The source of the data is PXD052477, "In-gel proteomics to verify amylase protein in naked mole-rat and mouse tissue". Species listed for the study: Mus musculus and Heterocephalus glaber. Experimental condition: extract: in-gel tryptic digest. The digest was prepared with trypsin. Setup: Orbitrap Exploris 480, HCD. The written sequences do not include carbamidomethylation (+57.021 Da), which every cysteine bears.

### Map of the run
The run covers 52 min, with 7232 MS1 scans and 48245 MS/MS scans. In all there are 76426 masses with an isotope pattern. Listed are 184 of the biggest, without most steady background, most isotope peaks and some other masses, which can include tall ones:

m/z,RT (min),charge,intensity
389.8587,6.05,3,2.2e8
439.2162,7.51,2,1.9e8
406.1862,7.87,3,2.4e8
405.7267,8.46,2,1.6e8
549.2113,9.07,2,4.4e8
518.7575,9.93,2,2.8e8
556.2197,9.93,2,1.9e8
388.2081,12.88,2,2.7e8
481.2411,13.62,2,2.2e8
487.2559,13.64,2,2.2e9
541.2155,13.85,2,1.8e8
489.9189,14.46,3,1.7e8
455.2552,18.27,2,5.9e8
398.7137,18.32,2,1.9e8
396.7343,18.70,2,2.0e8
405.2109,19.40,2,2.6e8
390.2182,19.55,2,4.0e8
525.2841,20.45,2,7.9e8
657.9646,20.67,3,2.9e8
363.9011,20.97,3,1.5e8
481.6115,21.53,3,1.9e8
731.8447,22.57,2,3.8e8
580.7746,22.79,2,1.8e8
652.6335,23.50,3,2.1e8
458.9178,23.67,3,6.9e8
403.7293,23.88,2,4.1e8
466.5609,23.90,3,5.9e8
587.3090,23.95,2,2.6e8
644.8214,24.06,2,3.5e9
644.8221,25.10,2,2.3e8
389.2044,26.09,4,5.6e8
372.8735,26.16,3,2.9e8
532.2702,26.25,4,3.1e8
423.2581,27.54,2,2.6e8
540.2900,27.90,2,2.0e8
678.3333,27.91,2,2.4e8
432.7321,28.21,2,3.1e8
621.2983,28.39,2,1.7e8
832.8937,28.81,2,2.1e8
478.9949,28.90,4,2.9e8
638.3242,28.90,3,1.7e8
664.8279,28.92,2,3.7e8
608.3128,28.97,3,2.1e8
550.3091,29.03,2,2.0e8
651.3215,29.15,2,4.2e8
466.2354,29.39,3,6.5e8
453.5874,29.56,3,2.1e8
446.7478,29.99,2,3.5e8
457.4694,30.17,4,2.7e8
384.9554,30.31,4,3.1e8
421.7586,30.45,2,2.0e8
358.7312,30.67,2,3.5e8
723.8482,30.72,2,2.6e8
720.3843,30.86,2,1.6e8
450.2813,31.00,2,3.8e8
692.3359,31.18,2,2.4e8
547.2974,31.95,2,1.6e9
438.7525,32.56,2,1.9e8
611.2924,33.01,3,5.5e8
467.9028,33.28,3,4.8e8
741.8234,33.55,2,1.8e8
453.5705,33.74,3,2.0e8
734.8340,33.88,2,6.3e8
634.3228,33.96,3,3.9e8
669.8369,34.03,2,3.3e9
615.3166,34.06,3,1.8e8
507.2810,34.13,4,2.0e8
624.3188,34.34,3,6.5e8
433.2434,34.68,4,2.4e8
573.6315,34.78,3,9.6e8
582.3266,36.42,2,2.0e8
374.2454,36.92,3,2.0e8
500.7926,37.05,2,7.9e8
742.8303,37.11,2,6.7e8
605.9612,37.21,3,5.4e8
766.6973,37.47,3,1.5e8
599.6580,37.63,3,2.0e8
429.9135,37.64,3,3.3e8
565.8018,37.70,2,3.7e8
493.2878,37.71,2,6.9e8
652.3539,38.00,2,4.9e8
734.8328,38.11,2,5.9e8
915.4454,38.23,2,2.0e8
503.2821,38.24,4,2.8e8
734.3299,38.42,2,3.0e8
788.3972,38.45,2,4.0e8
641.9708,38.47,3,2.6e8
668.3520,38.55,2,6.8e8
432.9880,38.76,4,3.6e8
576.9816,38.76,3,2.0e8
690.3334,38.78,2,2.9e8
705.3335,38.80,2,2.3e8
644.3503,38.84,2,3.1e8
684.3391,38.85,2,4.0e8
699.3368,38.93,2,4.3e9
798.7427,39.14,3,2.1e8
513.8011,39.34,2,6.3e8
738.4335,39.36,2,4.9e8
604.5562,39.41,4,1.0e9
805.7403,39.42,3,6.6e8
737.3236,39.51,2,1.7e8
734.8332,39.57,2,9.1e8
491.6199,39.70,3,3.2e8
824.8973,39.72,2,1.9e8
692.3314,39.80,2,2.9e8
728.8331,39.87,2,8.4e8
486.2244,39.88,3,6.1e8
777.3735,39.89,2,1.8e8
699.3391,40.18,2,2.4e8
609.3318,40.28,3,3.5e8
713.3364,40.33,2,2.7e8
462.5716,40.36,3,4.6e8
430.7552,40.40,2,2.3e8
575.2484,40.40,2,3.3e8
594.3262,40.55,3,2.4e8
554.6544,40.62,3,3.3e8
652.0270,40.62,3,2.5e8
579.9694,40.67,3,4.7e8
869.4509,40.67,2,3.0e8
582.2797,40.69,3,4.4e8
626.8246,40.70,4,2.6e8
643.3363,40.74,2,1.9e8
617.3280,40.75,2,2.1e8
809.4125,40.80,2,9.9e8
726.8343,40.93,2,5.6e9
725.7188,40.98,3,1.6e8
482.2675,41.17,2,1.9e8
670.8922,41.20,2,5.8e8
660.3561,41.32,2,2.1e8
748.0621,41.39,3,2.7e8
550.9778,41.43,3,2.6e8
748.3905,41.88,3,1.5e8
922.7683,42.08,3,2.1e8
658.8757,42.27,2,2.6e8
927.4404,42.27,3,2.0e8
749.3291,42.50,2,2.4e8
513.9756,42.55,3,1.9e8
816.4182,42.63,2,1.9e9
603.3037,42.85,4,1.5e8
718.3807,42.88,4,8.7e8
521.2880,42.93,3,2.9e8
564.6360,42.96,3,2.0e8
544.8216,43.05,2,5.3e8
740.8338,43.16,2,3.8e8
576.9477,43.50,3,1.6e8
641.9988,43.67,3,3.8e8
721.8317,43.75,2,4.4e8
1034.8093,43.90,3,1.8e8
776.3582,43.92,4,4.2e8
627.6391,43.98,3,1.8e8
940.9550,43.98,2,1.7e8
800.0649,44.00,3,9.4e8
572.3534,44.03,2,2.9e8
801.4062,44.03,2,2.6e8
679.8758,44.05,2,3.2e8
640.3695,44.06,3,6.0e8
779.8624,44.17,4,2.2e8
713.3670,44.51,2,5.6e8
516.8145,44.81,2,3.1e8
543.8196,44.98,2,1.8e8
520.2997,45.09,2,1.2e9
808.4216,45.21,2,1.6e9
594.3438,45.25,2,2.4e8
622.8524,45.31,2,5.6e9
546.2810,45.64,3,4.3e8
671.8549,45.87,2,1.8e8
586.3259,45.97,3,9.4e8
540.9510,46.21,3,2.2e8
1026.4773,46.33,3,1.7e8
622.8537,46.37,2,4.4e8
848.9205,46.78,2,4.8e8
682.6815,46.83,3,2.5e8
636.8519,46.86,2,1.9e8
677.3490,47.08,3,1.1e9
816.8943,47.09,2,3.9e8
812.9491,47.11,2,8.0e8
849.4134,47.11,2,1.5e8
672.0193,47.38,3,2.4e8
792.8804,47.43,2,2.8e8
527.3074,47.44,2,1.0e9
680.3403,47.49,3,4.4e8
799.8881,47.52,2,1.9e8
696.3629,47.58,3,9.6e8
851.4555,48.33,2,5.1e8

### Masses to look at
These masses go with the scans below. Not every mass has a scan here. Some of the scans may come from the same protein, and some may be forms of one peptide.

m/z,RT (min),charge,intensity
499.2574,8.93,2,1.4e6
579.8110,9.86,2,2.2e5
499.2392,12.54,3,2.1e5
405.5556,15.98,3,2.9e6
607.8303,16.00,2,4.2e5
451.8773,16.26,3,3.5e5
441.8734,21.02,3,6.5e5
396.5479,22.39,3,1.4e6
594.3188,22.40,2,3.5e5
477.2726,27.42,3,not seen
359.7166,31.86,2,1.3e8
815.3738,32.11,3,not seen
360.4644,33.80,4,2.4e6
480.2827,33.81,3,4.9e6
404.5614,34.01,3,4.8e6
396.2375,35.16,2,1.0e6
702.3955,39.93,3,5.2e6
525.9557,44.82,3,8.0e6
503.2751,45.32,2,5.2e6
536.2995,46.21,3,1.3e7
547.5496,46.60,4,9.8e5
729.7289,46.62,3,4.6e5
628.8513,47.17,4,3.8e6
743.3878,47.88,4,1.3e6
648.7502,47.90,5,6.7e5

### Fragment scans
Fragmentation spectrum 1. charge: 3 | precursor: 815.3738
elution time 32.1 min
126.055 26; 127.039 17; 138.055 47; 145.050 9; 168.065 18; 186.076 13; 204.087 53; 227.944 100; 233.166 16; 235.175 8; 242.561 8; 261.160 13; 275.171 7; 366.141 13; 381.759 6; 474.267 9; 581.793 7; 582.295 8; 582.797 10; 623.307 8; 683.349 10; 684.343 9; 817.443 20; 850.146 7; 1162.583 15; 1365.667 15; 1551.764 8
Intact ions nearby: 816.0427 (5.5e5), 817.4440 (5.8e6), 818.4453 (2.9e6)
Putative IDs: unknown

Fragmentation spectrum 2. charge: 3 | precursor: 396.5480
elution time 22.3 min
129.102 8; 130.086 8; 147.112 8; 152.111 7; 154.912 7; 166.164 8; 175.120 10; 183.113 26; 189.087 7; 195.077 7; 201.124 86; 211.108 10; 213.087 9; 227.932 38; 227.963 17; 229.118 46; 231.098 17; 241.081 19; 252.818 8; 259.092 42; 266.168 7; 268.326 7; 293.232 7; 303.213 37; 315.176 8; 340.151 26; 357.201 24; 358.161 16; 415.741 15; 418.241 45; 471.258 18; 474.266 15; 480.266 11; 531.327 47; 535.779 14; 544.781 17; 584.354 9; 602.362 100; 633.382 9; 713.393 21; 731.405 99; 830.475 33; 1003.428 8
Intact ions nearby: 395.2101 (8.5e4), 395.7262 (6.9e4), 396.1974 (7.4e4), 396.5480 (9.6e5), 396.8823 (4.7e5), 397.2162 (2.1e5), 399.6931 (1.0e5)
Putative IDs:
1) VEEVEALDRK 0.99
Protein: Alpha-1,4 glucan phosphorylase (Pygb, A0AAX6QJ63, Heterocephalus glaber)
Assignments: 147.11 -> y1 +K, 303.21 -> y2 +R, 152.11 -> y2++, 418.24 -> y3 +D, 531.33 -> y4 +L, 266.17 -> y4++, 602.36 -> y5 +A, 731.41 -> y6 +E, 830.48 -> y7 +V, 415.74 -> y7++, 480.27 -> y8++ +E, 544.78 -> y9++ +E, 229.12 -> b2 +VE, 358.16 -> b3 +E, 129.10 -> y1-H2O, 130.09 -> y1-NH3, 584.35 -> y5-H2O, 713.39 -> y6-H2O, 357.20 -> y6-H2O++, 471.26 -> y8-H2O++, 535.78 -> y9-H2O++, 211.11 -> b2-H2O, 340.15 -> b3-H2O, 201.12 -> a2, 231.10 -> int EE-CO, 241.08 -> int EE-H2O, 259.09 -> int EE

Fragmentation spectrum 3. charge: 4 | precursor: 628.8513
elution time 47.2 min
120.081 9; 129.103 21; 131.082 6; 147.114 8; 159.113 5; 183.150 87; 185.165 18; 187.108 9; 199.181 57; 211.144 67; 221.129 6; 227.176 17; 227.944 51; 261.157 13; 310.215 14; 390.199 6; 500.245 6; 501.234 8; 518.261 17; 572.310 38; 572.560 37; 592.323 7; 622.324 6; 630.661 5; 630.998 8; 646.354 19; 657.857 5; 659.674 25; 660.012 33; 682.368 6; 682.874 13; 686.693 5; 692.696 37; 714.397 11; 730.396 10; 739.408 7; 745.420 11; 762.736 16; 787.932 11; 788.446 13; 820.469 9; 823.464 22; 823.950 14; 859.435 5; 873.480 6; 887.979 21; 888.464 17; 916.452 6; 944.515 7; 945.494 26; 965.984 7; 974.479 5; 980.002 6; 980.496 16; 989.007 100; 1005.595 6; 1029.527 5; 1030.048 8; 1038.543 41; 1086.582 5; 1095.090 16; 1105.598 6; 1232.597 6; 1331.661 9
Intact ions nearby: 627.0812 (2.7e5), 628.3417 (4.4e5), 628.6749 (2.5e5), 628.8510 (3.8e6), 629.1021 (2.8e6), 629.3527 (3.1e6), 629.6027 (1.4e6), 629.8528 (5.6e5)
Putative IDs:
1) LLPLVSDEAFIRDVAQVKQENK 0.99
Protein: Alpha-1,4 glucan phosphorylase (Pygb, A0AAX6QJ63, Heterocephalus glaber)
Assignments: 147.11 -> y1 +K, 261.16 -> y2 +N, 131.08 -> y2++, 390.20 -> y3 +E, 518.26 -> y4 +Q, 646.35 -> y5 +K, 745.42 -> y6 +V, 873.48 -> y7 +Q, 944.52 -> y8 +A, 657.86 -> y11++ +RDV, 714.40 -> y12++ +I, 787.93 -> y13++ +F, 823.46 -> y14++ +A, 887.98 -> y15++ +E, 592.32 -> y15+++, 945.49 -> y16++ +D, 630.66 -> y16+++, 989.01 -> y17++ +S, 659.67 -> y17+++, 1038.54 -> y18++ +V, 692.70 -> y18+++, 1095.09 -> y19++ +L, 730.40 -> y19+++, 762.74 -> y20+++ +P, 572.31 -> y20++++, 227.18 -> b2 +LL, 820.47 -> b15++, 129.10 -> y1-H2O, 500.25 -> y4-H2O, 501.23 -> y4-NH3, 980.00 -> y17-H2O++, 980.50 -> y17-NH3++, 1029.53 -> y18-H2O++, 1086.58 -> y19-NH3++, 199.18 -> a2, 159.11 -> int VS-CO, 183.15 -> int LP-CO, 187.11 -> int VS, 211.14 -> int LP, 310.22 -> int PLV, 120.08 -> F immonium, 572.56 -> y20++++ iso1, 631.00 -> y16+++ iso1, 660.01 -> y17+++ iso1

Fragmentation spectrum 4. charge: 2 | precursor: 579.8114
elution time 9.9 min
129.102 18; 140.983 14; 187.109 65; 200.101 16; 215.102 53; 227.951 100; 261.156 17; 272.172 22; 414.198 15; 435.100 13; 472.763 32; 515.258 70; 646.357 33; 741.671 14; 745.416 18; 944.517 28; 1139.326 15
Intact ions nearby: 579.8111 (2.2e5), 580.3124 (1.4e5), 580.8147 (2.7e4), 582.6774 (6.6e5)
Compared with scan 3, this peptide measures about 1353.77 Da lighter. The peaks in common include scan 3's y2, y5, y6 and y8.
Putative IDs:
1) DVAQVKQENK 0.90
Protein: Alpha-1,4 glucan phosphorylase (Pygb, A0AAX6QJ63, Heterocephalus glaber)
Assignments: 261.16 -> y2 +NK, 646.36 -> y5 +KQE, 745.42 -> y6 +V, 944.52 -> y8 +AQ, 472.76 -> y8++, 215.10 -> b2 +DV, 414.20 -> b4 +AQ, 129.10 -> y1-H2O, 187.11 -> a2

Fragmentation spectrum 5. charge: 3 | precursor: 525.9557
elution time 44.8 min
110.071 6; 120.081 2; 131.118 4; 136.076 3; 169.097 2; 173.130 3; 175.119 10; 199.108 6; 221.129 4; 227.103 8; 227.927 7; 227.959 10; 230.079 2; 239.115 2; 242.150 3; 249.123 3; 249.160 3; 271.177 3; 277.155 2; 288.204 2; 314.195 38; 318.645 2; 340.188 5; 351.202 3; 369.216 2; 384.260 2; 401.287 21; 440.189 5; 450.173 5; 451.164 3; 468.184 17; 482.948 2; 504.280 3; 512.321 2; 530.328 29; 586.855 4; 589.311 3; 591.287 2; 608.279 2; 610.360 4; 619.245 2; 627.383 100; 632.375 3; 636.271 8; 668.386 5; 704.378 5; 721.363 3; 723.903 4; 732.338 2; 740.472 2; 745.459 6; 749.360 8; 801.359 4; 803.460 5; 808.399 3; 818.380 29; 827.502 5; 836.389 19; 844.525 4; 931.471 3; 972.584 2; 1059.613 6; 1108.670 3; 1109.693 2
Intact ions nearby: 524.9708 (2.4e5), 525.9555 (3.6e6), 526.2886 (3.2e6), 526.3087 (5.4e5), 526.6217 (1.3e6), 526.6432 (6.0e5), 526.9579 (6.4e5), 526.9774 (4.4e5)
Putative IDs:
1) NDTHPALSIPELIR 0.99
Protein: Alpha-1,4 glucan phosphorylase (Pygb, A0AAX6QJ63, Heterocephalus glaber)
Assignments: 175.12 -> y1 +R, 288.20 -> y2 +I, 401.29 -> y3 +L, 530.33 -> y4 +E, 627.38 -> y5 +P, 314.20 -> y5++, 740.47 -> y6 +I, 827.50 -> y7 +S, 1108.67 -> y10 +PAL, 230.08 -> b2 +ND, 468.18 -> b4 +TH, 636.27 -> b6 +PA, 318.65 -> b6++, 749.36 -> b7 +L, 836.39 -> b8 +S, 271.18 -> y2-NH3, 384.26 -> y3-NH3, 512.32 -> y4-H2O, 610.36 -> y5-NH3, 450.17 -> b4-H2O, 451.16 -> b4-NH3, 619.25 -> b6-NH3, 732.34 -> b7-NH3, 818.38 -> b8-H2O, 931.47 -> b9-H2O, 440.19 -> a4, 608.28 -> a6, 721.36 -> a7, 808.40 -> a8, 169.10 -> int PA, 199.11 -> int PE-CO, 227.10 -> int PE, 239.12 -> int TH, 340.19 -> int IPE, 369.22 -> int PALS, 110.07 -> H immonium

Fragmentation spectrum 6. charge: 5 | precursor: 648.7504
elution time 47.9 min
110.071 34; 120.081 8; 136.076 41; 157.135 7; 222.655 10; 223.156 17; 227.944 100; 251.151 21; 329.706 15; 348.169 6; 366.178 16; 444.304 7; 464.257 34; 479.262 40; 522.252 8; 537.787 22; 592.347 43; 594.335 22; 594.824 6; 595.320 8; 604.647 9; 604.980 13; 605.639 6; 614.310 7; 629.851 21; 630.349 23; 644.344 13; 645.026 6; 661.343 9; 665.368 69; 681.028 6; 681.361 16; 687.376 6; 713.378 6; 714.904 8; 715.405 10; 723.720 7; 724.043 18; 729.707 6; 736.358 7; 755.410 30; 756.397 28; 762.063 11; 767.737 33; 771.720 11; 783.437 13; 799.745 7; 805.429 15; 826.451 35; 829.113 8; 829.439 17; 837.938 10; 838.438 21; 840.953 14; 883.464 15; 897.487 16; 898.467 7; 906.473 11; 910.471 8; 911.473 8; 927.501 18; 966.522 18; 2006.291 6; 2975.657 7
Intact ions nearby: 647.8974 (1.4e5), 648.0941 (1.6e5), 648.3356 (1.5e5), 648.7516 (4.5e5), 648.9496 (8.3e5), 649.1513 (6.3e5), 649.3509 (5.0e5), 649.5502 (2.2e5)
Putative IDs:
1) HLDIIYAINQQHLDHVAALFPGDVDRLR 0.99
Protein: Alpha-1,4 glucan phosphorylase (Pygb, A0AAX6QJ63, Heterocephalus glaber)
Assignments: 444.30 -> y3 +RLR, 222.66 -> y3++, 329.71 -> y5++ +VD, 927.50 -> y8 +PGD, 464.26 -> y8++, 537.79 -> y9++ +F, 594.34 -> y10++ +L, 629.85 -> y11++ +A, 665.37 -> y12++ +A, 714.90 -> y13++ +V, 783.44 -> y14++ +H, 840.95 -> y15++ +D, 897.49 -> y16++ +L, 644.34 -> y17+++ +H, 767.74 -> y20+++ +NQQ, 805.43 -> y21+++ +I, 829.11 -> y22+++ +A, 883.46 -> y23+++ +Y, 251.15 -> b2 +HL, 366.18 -> b3 +D, 479.26 -> b4 +I, 592.35 -> b5 +I, 755.41 -> b6 +Y, 826.45 -> b7 +A, 837.94 -> b14++, 906.47 -> b15++ +H, 604.65 -> b15+++, 661.34 -> b17+++ +VA, 756.40 -> y6-NH3, 910.47 -> y8-NH3, 348.17 -> b3-H2O, 223.16 -> a2, 110.07 -> H immonium, 120.08 -> F immonium, 136.08 -> Y immonium, 604.98 -> b15+++ iso1, 630.35 -> y11++ iso1, 715.41 -> y13++ iso1, 911.47 -> y8-NH3 iso1

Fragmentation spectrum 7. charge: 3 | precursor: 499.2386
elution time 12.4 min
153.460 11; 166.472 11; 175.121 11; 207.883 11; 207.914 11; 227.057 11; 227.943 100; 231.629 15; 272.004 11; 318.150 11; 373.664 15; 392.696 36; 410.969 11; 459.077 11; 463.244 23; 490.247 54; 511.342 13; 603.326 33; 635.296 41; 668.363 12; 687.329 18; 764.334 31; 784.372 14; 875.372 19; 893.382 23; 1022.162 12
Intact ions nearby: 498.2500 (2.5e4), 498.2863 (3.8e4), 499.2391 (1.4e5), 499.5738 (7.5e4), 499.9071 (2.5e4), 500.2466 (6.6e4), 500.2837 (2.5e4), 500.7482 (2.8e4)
Putative IDs:
1) RM[+15.9949]SVIEEGDCKR 0.99
Protein: Alpha-1,4 glucan phosphorylase (Pygb, A0AAX6QJ63, Heterocephalus glaber)
Assignments: 175.12 -> y1 +R, 463.24 -> y3 +CK, 635.30 -> y5 +GD, 318.15 -> y5++, 764.33 -> y6 +E, 893.38 -> y7 +E, 490.25 -> b4, 603.33 -> b5 +I, 373.66 -> y6-H2O++, 875.37 -> y7-H2O

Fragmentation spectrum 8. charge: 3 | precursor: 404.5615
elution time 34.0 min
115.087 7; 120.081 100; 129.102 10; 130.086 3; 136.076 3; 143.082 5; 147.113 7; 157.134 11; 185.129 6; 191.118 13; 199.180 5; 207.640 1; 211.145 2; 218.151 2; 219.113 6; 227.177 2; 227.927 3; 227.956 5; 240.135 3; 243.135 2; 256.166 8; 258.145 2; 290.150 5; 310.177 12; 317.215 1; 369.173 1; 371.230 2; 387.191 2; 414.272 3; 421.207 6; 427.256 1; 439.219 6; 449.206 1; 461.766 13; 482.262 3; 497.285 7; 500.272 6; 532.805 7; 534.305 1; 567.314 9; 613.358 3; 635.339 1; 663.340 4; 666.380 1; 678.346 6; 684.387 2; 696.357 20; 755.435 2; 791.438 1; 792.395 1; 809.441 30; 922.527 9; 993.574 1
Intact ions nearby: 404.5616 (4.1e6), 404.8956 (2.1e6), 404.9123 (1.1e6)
Putative IDs:
1) FAALLEKEYK 0.99
Protein: Alpha-1,4 glucan phosphorylase (Pygb, A0AAX6QJ63, Heterocephalus glaber)
Assignments: 147.11 -> y1 +K, 310.18 -> y2 +Y, 439.22 -> y3 +E, 567.31 -> y4 +K, 696.36 -> y5 +E, 809.44 -> y6 +L, 922.53 -> y7 +L, 461.77 -> y7++, 497.29 -> y8++ +A, 532.81 -> y9++ +A, 219.11 -> b2 +FA, 290.15 -> b3 +A, 129.10 -> y1-H2O, 130.09 -> y1-NH3, 421.21 -> y3-H2O, 678.35 -> y5-H2O, 791.44 -> y6-H2O, 191.12 -> a2, 115.09 -> int AA-CO, 143.08 -> int AA, 157.13 -> int AL-CO, 185.13 -> int AL, 199.18 -> int LL-CO, 227.18 -> int LL, 240.14 -> int EK-H2O, 243.14 -> int LE, 256.17 -> int AAL, 258.15 -> int EK, 371.23 -> int LEK, 387.19 -> int EKE, 427.26 -> int ALLE, 500.27 -> int LEKE, 120.08 -> F immonium, 136.08 -> Y immonium

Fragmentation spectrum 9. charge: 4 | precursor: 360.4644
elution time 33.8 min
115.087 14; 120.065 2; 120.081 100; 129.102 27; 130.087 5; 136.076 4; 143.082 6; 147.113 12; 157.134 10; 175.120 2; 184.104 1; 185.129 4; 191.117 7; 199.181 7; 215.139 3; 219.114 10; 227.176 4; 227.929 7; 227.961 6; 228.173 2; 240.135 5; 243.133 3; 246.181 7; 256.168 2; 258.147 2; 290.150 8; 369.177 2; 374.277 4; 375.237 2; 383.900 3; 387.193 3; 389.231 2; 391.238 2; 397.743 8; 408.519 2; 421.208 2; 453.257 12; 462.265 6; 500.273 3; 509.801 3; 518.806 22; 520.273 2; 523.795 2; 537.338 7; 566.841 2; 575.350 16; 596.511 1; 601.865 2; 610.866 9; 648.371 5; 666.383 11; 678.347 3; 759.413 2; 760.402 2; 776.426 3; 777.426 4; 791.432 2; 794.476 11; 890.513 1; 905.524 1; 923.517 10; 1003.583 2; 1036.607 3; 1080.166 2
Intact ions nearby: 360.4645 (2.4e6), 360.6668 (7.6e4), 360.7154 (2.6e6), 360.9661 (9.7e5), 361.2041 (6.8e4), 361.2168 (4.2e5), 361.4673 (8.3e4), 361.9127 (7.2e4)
Relative to scan 8, this peptide measures about 227.17 Da heavier. Recurring here: that scan's b2, b3 and y1. Moved by the same mass: scan 8's y2 to 537.34 (y4 here), y3 to 666.38 (y5 here), y4 to 794.48 (y6 here), y5 to 923.52 (y7 here), y6 to 1036.61 (y8 here).
Putative IDs:
1) FAALLEKEYKVK 0.99
Protein: Alpha-1,4 glucan phosphorylase (Pygb, A0AAX6QJ63, Heterocephalus glaber)
Assignments: 147.11 -> y1 +K, 246.18 -> y2 +V, 374.28 -> y3 +K, 537.34 -> y4 +Y, 666.38 -> y5 +E, 794.48 -> y6 +K, 397.74 -> y6++, 923.52 -> y7 +E, 462.27 -> y7++, 1036.61 -> y8 +L, 518.81 -> y8++, 575.35 -> y9++ +L, 383.90 -> y9+++, 610.87 -> y10++ +A, 219.11 -> b2 +FA, 290.15 -> b3 +A, 129.10 -> y1-H2O, 130.09 -> y1-NH3, 228.17 -> y2-H2O, 648.37 -> y5-H2O, 389.23 -> y6-NH3++, 453.26 -> y7-H2O++, 509.80 -> y8-H2O++, 566.84 -> y9-NH3++, 601.87 -> y10-H2O++, 191.12 -> a2, 115.09 -> int AA-CO, 143.08 -> int AA, 157.13 -> int AL-CO, 185.13 -> int AL, 199.18 -> int LL-CO, 215.14 -> int LE-CO, 227.18 -> int LL, 240.14 -> int EK-H2O, 243.13 -> int LE, 256.17 -> int AAL, 258.15 -> int EK, 421.21 -> int KEY, 500.27 -> int LEKE, 520.27 -> int EYKV, 120.08 -> F immonium, 136.08 -> Y immonium

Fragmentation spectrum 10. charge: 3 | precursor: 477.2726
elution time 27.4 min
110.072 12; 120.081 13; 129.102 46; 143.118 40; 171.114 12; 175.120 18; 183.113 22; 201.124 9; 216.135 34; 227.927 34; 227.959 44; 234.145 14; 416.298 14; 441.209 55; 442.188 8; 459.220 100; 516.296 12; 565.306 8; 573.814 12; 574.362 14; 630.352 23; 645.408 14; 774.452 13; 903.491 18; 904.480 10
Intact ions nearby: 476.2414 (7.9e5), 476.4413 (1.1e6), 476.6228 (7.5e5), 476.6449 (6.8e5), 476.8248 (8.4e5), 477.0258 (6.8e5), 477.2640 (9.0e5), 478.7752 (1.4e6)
Putative IDs:
1) GILDKEEASAIKR 0.99
Protein: Secretogranin-3 (SCG3, G5C9D9, Heterocephalus glaber)
Assignments: 175.12 -> y1 +R, 416.30 -> y3 +IK, 574.36 -> y5 +SA, 645.41 -> y6 +A, 774.45 -> y7 +E, 903.49 -> y8 +E, 516.30 -> y9++ +K, 573.81 -> y10++ +D, 630.35 -> y11++ +L, 171.11 -> b2 +GI, 565.31 -> y10-NH3++, 143.12 -> a2

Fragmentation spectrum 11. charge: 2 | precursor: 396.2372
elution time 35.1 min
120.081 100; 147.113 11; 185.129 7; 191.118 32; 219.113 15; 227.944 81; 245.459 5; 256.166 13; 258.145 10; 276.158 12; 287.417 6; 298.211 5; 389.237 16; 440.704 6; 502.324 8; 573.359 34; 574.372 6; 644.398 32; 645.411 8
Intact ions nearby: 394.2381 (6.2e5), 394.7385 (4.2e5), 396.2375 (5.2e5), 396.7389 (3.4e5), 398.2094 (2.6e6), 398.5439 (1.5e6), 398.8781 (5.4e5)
Relative to scan 8, this peptide measures about 420.20 Da lighter. Shared peaks include scan 8's b2 and y1. Moved by the same mass: scan 8's y5 to 276.16 (y2 here), y6 to 389.24 (y3 here), y7 to 502.32 (y4 here).
Putative IDs:
1) FAALLEK 0.99
Protein: Alpha-1,4 glucan phosphorylase (Pygb, A0AAX6QJ63, Heterocephalus glaber)
Assignments: 147.11 -> y1 +K, 276.16 -> y2 +E, 389.24 -> y3 +L, 502.32 -> y4 +L, 573.36 -> y5 +A, 644.40 -> y6 +A, 219.11 -> b2 +FA, 258.15 -> y2-H2O, 191.12 -> a2, 185.13 -> int AL, 256.17 -> int AAL, 298.21 -> int ALL, 120.08 -> F immonium

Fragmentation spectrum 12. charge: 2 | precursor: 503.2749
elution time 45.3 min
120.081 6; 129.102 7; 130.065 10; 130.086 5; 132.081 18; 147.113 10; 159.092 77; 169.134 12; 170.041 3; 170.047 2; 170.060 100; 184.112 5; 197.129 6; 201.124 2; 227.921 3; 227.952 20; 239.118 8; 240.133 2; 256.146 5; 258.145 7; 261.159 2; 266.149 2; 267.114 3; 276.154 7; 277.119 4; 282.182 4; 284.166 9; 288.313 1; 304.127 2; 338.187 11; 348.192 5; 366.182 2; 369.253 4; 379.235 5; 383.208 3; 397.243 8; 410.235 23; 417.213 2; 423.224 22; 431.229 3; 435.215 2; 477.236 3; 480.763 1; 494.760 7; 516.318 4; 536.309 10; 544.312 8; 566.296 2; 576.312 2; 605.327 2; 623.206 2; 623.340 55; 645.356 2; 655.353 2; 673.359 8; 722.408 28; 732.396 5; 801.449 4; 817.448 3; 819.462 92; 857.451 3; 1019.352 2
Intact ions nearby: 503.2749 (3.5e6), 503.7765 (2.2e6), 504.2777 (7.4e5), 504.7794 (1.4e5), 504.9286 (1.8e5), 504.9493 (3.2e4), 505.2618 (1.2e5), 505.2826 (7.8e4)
Putative IDs:
1) WPVSLFEK 0.99
Protein: Alpha-1,4 glucan phosphorylase (Pygb, A0AAX6QJ63, Heterocephalus glaber)
Assignments: 147.11 -> y1 +K, 276.15 -> y2 +E, 423.22 -> y3 +F, 536.31 -> y4 +L, 623.34 -> y5 +S, 722.41 -> y6 +V, 819.46 -> y7 +P, 410.24 -> y7++, 383.21 -> b3 +WPV, 129.10 -> y1-H2O, 130.09 -> y1-NH3, 258.15 -> y2-H2O, 605.33 -> y5-H2O, 801.45 -> y7-H2O, 256.15 -> a2, 494.76 -> precursor-NH3++, 169.13 -> int PV-CO, 197.13 -> int PV, 201.12 -> int SL, 261.16 -> int LF, 277.12 -> int FE, 348.19 -> int SLF, 397.24 -> int PVSL, 477.24 -> int SLFE, 544.31 -> int PVSLF, 673.36 -> int PVSLFE, 120.08 -> F immonium, 159.09 -> W immonium

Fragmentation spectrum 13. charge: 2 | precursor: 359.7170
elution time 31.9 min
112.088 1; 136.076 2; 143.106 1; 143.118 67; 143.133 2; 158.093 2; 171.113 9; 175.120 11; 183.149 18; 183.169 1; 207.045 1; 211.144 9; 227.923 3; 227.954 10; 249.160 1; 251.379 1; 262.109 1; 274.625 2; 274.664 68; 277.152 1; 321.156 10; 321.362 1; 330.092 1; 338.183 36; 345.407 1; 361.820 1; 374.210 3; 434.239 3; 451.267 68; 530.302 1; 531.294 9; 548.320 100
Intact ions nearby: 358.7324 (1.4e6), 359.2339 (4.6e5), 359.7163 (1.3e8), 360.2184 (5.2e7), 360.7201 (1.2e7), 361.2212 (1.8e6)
Putative IDs: none found

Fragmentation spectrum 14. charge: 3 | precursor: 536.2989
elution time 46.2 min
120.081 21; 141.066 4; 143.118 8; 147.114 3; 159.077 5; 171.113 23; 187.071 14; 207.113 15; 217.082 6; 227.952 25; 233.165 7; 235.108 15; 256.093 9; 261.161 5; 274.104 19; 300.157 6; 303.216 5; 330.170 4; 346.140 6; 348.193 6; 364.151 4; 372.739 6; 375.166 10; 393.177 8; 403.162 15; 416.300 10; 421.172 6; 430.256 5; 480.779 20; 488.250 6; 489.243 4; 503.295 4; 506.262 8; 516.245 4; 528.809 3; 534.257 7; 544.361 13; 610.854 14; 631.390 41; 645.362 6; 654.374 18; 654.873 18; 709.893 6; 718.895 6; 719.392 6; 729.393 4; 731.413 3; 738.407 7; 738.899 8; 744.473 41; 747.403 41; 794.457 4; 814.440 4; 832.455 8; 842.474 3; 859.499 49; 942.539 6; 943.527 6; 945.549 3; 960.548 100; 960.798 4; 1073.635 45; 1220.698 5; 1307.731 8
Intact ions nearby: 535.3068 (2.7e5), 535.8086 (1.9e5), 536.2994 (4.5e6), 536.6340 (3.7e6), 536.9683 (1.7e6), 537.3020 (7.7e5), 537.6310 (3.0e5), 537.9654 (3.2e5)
Putative IDs:
1) IGESFLTDLSQLRK 0.99
Protein: Alpha-1,4 glucan phosphorylase (Pygb, A0AAX6QJ63, Heterocephalus glaber)
Assignments: 147.11 -> y1 +K, 303.22 -> y2 +R, 416.30 -> y3 +L, 544.36 -> y4 +Q, 631.39 -> y5 +S, 744.47 -> y6 +L, 372.74 -> y6++, 859.50 -> y7 +D, 430.26 -> y7++, 960.55 -> y8 +T, 480.78 -> y8++, 1073.64 -> y9 +L, 1220.70 -> y10 +F, 610.85 -> y10++, 1307.73 -> y11 +S, 654.37 -> y11++, 718.90 -> y12++ +E, 747.40 -> y13++ +G, 171.11 -> b2 +IG, 300.16 -> b3 +E, 534.26 -> b5 +SF, 842.47 -> y7-NH3, 942.54 -> y8-H2O, 943.53 -> y8-NH3, 528.81 -> y9-NH3++, 645.36 -> y11-H2O++, 709.89 -> y12-H2O++, 738.41 -> y13-H2O++, 738.90 -> y13-NH3++, 516.25 -> b5-H2O, 143.12 -> a2, 506.26 -> a5, 159.08 -> int GE-CO, 187.07 -> int GE, 207.11 -> int SF-CO, 217.08 -> int ES, 233.17 -> int FL-CO, 235.11 -> int SF, 256.09 -> int GES-H2O, 261.16 -> int FL, 274.10 -> int GES, 346.14 -> int ESF-H2O, 348.19 -> int SFL, 364.15 -> int ESF, 421.17 -> int GESF, 120.08 -> F immonium, 654.87 -> y11++ iso1, 719.39 -> y12++ iso1

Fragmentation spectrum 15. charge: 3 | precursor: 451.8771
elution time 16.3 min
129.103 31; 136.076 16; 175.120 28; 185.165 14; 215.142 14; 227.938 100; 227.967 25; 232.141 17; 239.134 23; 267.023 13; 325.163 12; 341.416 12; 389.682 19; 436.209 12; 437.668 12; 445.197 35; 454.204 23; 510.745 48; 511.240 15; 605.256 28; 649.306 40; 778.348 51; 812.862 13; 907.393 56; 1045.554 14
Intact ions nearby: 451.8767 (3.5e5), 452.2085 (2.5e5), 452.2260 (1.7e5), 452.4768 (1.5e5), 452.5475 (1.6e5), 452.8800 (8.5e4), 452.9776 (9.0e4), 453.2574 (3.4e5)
Putative IDs:
1) M[+15.9949]SVIEEGDCK[+14.0157]R 0.65
2) M[+15.9949]SVIEEGD[+14.0157]CKR 0.20
The peaks do not settle the modification site.
Protein: Alpha-1,4 glucan phosphorylase (Pygb, A0AAX6QJ63, Heterocephalus glaber)
Assignments under the best match: 175.12 -> y1 +R, 239.13 -> y3++ +CK[+14.0157], 649.31 -> y5 +GD, 325.16 -> y5++, 778.35 -> y6 +E, 389.68 -> y6++, 907.39 -> y7 +E, 454.20 -> y7++, 510.75 -> y8++ +I, 445.20 -> y7-H2O++

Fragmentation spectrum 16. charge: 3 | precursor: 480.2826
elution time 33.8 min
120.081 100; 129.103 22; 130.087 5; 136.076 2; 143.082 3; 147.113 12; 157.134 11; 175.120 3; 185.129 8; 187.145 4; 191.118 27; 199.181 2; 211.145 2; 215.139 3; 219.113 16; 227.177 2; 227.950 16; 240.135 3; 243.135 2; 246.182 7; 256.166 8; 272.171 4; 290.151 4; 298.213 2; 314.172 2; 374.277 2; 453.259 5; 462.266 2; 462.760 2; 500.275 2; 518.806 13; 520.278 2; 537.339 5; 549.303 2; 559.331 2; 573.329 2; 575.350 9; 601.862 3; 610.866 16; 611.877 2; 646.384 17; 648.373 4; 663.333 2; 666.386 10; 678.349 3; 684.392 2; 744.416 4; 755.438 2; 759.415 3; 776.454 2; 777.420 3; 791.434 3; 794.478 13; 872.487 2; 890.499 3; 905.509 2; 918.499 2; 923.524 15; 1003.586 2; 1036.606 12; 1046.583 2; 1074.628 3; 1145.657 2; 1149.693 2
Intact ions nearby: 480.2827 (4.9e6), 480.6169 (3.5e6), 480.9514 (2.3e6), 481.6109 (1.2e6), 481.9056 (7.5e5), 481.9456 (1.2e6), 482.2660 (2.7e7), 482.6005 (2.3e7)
Same neutral mass as scan 9, in a different charge state and at about the same time. The peaks in common include scan 9's y5, y6, y7, y7++, y8, y8++, y9++ and y10++.
Putative IDs:
1) FAALLEKEYKVK 0.99
Protein: Alpha-1,4 glucan phosphorylase (Pygb, A0AAX6QJ63, Heterocephalus glaber)
Assignments: 147.11 -> y1 +K, 246.18 -> y2 +V, 374.28 -> y3 +K, 537.34 -> y4 +Y, 666.39 -> y5 +E, 794.48 -> y6 +K, 923.52 -> y7 +E, 462.27 -> y7++, 1036.61 -> y8 +L, 518.81 -> y8++, 1149.69 -> y9 +L, 575.35 -> y9++, 610.87 -> y10++ +A, 646.38 -> y11++ +A, 219.11 -> b2 +FA, 290.15 -> b3 +A, 129.10 -> y1-H2O, 130.09 -> y1-NH3, 648.37 -> y5-H2O, 905.51 -> y7-H2O, 453.26 -> y7-H2O++, 601.86 -> y10-H2O++, 755.44 -> b7-H2O, 191.12 -> a2, 143.08 -> int AA, 157.13 -> int AL-CO, 185.13 -> int AL, 199.18 -> int LL-CO, 215.14 -> int LE-CO, 227.18 -> int LL, 243.14 -> int LE, 256.17 -> int AAL, 298.21 -> int ALL, 500.28 -> int LEKE, 520.28 -> int EYKV, 549.30 -> int KEYK, 120.08 -> F immonium, 136.08 -> Y immonium

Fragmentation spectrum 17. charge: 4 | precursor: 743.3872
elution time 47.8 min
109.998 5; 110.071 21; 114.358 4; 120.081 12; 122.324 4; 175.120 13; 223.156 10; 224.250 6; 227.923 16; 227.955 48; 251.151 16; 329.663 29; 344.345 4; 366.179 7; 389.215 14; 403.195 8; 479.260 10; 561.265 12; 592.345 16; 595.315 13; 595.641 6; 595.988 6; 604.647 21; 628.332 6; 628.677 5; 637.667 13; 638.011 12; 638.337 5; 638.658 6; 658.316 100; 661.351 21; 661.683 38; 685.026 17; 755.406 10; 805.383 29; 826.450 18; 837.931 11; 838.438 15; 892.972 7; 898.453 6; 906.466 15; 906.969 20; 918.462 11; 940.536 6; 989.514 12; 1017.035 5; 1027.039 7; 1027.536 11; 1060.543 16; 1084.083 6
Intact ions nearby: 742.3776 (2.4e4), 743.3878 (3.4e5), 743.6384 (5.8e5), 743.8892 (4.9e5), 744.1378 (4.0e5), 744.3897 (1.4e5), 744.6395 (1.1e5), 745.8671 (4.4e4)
Against scan 6, this peptide measures about 269.20 Da lighter. Shared peaks include scan 6's b4, b5, b6, b7, b14++, b15++, b15+++ and b17+++. Shifted by that mass, divided by the ion's charge: scan 6's y8 to 658.32 (y6 here), y8++ to 329.66 (y6++ here), y9++ to 403.20 (y7++ here).
Putative IDs:
1) HLDIIYAINQQHLDHVAALFPGDVDR 0.99
Protein: Alpha-1,4 glucan phosphorylase (Pygb, A0AAX6QJ63, Heterocephalus glaber)
Assignments: 175.12 -> y1 +R, 389.22 -> y3 +VD, 561.27 -> y5 +GD, 658.32 -> y6 +P, 329.66 -> y6++, 805.38 -> y7 +F, 403.20 -> y7++, 918.46 -> y8 +L, 989.51 -> y9 +A, 1060.54 -> y10 +A, 251.15 -> b2 +HL, 366.18 -> b3 +D, 479.26 -> b4 +I, 592.35 -> b5 +I, 755.41 -> b6 +Y, 826.45 -> b7 +A, 837.93 -> b14++, 906.47 -> b15++ +H, 604.65 -> b15+++, 637.67 -> b16+++ +V, 661.35 -> b17+++ +A, 1027.04 -> b18++ +A, 685.03 -> b18+++, 223.16 -> a2, 110.07 -> H immonium, 120.08 -> F immonium, 661.68 -> b17+++ iso1, 838.44 -> b14++ iso1, 906.97 -> b15++ iso1, 1027.54 -> b18++ iso1

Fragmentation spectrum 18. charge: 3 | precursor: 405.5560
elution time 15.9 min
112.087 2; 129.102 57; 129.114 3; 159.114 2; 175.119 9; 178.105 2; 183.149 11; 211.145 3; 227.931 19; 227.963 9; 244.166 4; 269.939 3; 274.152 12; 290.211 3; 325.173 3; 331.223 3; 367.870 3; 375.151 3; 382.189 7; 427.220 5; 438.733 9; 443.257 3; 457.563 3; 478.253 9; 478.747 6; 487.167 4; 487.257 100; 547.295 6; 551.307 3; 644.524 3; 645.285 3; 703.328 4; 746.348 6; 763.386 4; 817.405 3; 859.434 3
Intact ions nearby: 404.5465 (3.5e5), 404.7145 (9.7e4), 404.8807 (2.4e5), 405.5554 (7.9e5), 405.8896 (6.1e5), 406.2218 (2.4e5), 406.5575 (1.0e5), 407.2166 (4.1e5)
Putative IDs:
1) [+42.0106]-AKPLTDSERR 0.99
Protein: Alpha-1,4 glucan phosphorylase (Pygb, A0AAX6QJ63, Heterocephalus glaber)
Assignments: 175.12 -> y1 +R, 331.22 -> y2 +R, 547.30 -> y4 +SE, 274.15 -> y4++, 382.19 -> y6++ +TD, 438.73 -> y7++ +L, 487.26 -> y8++ +P, 325.17 -> y8+++, 551.31 -> y9++ +K, 367.87 -> y9+++, 746.35 -> y6-NH3, 859.43 -> y7-NH3, 478.25 -> y8-H2O++, 478.75 -> y8-NH3++, 183.15 -> int PL-CO, 211.15 -> int PL, 427.22 -> int PLTD, 112.09 -> R-NH3 immonium, 129.11 -> R immonium

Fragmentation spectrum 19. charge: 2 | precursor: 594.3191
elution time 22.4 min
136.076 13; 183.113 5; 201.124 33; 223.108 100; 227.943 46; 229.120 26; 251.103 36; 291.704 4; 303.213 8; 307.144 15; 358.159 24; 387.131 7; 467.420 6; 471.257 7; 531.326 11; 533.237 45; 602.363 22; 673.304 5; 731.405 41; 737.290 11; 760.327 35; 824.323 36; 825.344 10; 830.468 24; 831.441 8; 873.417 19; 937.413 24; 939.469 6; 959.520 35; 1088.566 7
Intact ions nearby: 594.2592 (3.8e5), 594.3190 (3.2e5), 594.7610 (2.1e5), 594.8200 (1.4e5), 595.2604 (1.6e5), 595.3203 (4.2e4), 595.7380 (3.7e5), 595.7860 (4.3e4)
The same neutral mass as scan 2, in a different charge state and at about the same time. The peaks in common include that scan's b2, b3, y2, y4, y5, y6 and y7.
Putative IDs:
1) VEEVEALDRK 0.99
Protein: Alpha-1,4 glucan phosphorylase (Pygb, A0AAX6QJ63, Heterocephalus glaber)
Assignments: 303.21 -> y2 +RK, 531.33 -> y4 +LD, 602.36 -> y5 +A, 731.41 -> y6 +E, 830.47 -> y7 +V, 959.52 -> y8 +E, 1088.57 -> y9 +E, 229.12 -> b2 +VE, 358.16 -> b3 +E, 471.26 -> y8-H2O++, 201.12 -> a2

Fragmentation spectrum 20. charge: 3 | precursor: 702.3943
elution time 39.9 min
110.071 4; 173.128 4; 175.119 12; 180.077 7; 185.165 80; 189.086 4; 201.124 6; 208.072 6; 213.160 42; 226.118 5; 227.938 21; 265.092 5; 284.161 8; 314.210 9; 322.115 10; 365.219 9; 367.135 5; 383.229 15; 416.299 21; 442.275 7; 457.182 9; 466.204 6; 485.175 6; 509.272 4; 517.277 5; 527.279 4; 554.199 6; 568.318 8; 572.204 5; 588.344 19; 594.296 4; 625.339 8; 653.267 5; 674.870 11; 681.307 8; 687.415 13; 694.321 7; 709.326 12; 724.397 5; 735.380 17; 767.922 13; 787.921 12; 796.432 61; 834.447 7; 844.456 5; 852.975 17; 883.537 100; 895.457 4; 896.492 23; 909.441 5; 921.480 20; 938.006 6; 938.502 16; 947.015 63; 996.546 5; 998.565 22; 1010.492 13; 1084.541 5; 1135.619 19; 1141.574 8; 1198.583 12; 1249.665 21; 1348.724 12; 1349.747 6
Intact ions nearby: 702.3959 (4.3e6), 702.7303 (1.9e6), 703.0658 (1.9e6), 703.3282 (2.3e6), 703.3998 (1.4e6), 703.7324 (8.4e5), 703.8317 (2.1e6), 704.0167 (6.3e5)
Putative IDs:
1) LVTSIGSVVNHDPVVGDKLR 0.99
Protein: Alpha-1,4 glucan phosphorylase (Pygb, A0AAX6QJ63, Heterocephalus glaber)
Assignments: 175.12 -> y1 +R, 416.30 -> y3 +KL, 588.34 -> y5 +GD, 687.42 -> y6 +V, 883.54 -> y8 +PV, 442.28 -> y8++, 998.57 -> y9 +D, 1135.62 -> y10 +H, 568.32 -> y10++, 1249.67 -> y11 +N, 625.34 -> y11++, 1348.72 -> y12 +V, 674.87 -> y12++, 767.92 -> y14++ +SV, 796.43 -> y15++ +G, 852.98 -> y16++ +I, 896.49 -> y17++ +S, 947.02 -> y18++ +T, 996.55 -> y19++ +V, 213.16 -> b2 +LV, 314.21 -> b3 +T, 844.46 -> y16-NH3++, 938.01 -> y18-H2O++, 938.50 -> y18-NH3++, 383.23 -> b4-H2O, 185.17 -> a2, 173.13 -> int VT-CO, 189.09 -> int TS, 201.12 -> int VT, 367.14 -> int NHD, 466.20 -> int VNHD, 110.07 -> H immonium

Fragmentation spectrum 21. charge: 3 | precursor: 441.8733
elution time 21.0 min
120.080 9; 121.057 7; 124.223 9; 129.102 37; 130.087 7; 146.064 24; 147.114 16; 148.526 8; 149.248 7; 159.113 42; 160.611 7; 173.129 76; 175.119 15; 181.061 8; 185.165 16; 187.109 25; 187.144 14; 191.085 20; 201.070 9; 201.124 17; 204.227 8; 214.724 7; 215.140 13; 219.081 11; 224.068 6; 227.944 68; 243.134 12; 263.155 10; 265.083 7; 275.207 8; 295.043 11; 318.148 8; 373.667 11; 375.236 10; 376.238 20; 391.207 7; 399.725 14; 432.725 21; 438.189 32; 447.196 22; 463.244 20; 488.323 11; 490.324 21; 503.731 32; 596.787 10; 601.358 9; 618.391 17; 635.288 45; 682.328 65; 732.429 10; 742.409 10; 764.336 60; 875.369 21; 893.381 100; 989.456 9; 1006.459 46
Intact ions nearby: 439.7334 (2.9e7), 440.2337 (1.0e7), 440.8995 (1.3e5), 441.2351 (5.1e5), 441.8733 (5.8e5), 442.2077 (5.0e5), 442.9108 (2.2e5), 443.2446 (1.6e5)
Compared with scan 7, this peptide measures about 172.10 Da lighter. Shared peaks include that scan's y1, y3, y5, y6 and y7. Shifted by that mass: that scan's b4 to 318.15 (b3 here).
Putative IDs:
1) MSVIEEGDCKR 0.99
Protein: Alpha-1,4 glucan phosphorylase (Pygb, A0AAX6QJ63, Heterocephalus glaber)
Assignments: 175.12 -> y1 +R, 463.24 -> y3 +CK, 635.29 -> y5 +GD, 764.34 -> y6 +E, 893.38 -> y7 +E, 447.20 -> y7++, 1006.46 -> y8 +I, 503.73 -> y8++, 596.79 -> y10++ +SV, 219.08 -> b2 +MS, 318.15 -> b3 +V, 373.67 -> y6-H2O++, 875.37 -> y7-H2O, 438.19 -> y7-H2O++, 201.07 -> b2-H2O, 191.09 -> a2

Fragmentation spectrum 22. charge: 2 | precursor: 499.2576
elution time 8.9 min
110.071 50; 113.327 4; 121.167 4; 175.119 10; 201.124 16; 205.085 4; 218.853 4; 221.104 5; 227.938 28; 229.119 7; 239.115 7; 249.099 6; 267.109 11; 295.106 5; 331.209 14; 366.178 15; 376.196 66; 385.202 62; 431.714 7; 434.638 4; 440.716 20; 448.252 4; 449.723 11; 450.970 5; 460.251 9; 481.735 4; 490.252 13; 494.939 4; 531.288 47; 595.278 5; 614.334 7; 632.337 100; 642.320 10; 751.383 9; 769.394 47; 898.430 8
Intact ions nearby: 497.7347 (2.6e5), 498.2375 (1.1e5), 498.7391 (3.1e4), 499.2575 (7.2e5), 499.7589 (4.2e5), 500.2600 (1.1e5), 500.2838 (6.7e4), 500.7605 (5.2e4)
Putative IDs:
1) VEHTAEGVR 0.99
Protein: Alpha-1,4 glucan phosphorylase (Pygb, A0AAX6QJ63, Heterocephalus glaber)
Assignments: 175.12 -> y1 +R, 331.21 -> y3 +GV, 460.25 -> y4 +E, 531.29 -> y5 +A, 632.34 -> y6 +T, 769.39 -> y7 +H, 385.20 -> y7++, 898.43 -> y8 +E, 449.72 -> y8++, 229.12 -> b2 +VE, 366.18 -> b3 +H, 751.38 -> y7-H2O, 376.20 -> y7-H2O++, 440.72 -> y8-H2O++, 201.12 -> a2, 490.25 -> precursor-H2O++, 221.10 -> int HT-H2O, 239.12 -> int HT, 249.10 -> int EH-H2O, 267.11 -> int EH, 110.07 -> H immonium

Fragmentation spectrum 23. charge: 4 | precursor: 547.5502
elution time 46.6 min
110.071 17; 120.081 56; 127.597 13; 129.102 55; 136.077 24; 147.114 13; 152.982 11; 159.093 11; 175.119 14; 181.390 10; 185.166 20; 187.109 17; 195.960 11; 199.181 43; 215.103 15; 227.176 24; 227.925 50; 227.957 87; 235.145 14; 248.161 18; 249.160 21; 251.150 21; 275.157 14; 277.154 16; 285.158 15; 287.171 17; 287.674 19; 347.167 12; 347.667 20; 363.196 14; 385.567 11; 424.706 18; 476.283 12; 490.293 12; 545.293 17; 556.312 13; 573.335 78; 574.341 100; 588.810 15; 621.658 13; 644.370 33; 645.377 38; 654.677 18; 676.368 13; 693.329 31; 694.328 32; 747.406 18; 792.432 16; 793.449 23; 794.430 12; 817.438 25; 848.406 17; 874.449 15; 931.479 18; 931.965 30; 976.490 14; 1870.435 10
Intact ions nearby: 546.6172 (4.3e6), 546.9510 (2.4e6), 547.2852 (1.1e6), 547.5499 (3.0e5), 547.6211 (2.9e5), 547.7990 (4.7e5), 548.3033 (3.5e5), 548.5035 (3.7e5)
Putative IDs:
1) ILVDVEKVDWDKAWEITK 0.90
Protein: Alpha-1,4 glucan phosphorylase (Pygb, A0AAX6QJ63, Heterocephalus glaber)
Assignments: 147.11 -> y1 +K, 248.16 -> y2 +T, 490.29 -> y4 +EI, 676.37 -> y5 +W, 747.41 -> y6 +A, 588.81 -> y9++ +WDK, 931.48 -> y15++, 227.18 -> b2 +IL, 129.10 -> y1-H2O, 199.18 -> a2, 159.09 -> W immonium

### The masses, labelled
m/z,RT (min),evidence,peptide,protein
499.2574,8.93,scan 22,VEHTAEGVR,Pygb
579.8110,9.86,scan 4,DVAQVKQENK,Pygb
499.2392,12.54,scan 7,RM[+15.9949]SVIEEGDCKR,Pygb
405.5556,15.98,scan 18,[+42.0106]-AKPLTDSERR,Pygb
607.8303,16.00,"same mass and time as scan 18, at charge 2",[+42.0106]-AKPLTDSERR,Pygb
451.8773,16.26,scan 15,M[+15.9949]SVIEEGDCK[+14.0157]R (site uncertain),Pygb
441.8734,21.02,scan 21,MSVIEEGDCKR,Pygb
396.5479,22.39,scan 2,VEEVEALDRK,Pygb
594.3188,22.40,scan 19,VEEVEALDRK,Pygb
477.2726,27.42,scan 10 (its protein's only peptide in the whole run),GILDKEEASAIKR,SCG3 (rests on one peptide)
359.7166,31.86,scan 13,unknown,-
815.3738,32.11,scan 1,unknown,-
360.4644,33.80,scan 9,FAALLEKEYKVK,Pygb
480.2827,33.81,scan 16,FAALLEKEYKVK,Pygb
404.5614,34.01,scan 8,FAALLEKEYK,Pygb
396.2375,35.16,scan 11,FAALLEK,Pygb
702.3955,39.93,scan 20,LVTSIGSVVNHDPVVGDKLR,Pygb
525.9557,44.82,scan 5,NDTHPALSIPELIR,Pygb
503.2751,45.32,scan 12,WPVSLFEK,Pygb
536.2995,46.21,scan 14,IGESFLTDLSQLRK,Pygb
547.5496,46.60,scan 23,ILVDVEKVDWDKAWEITK,Pygb
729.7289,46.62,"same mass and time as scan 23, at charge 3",ILVDVEKVDWDKAWEITK,Pygb
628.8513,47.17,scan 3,LLPLVSDEAFIRDVAQVKQENK,Pygb
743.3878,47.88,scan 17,HLDIIYAINQQHLDHVAALFPGDVDR,Pygb
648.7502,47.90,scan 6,HLDIIYAINQQHLDHVAALFPGDVDRLR,Pygb

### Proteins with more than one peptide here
- Scans 2, 3, 4, 5, 6, 7, 8, 9, 11, 12, 14, 15, 16, 17, 18, 19, 20, 21, 22 and 23: 17 peptides of Alpha-1,4 glucan phosphorylase (Pygb, A0AAX6QJ63, Heterocephalus glaber). These scans cover residues 2-11, 207-215, 339-370, 388-395, 400-439, 508-543, 546-557, 623-642 and 716-725 of its 843 residues.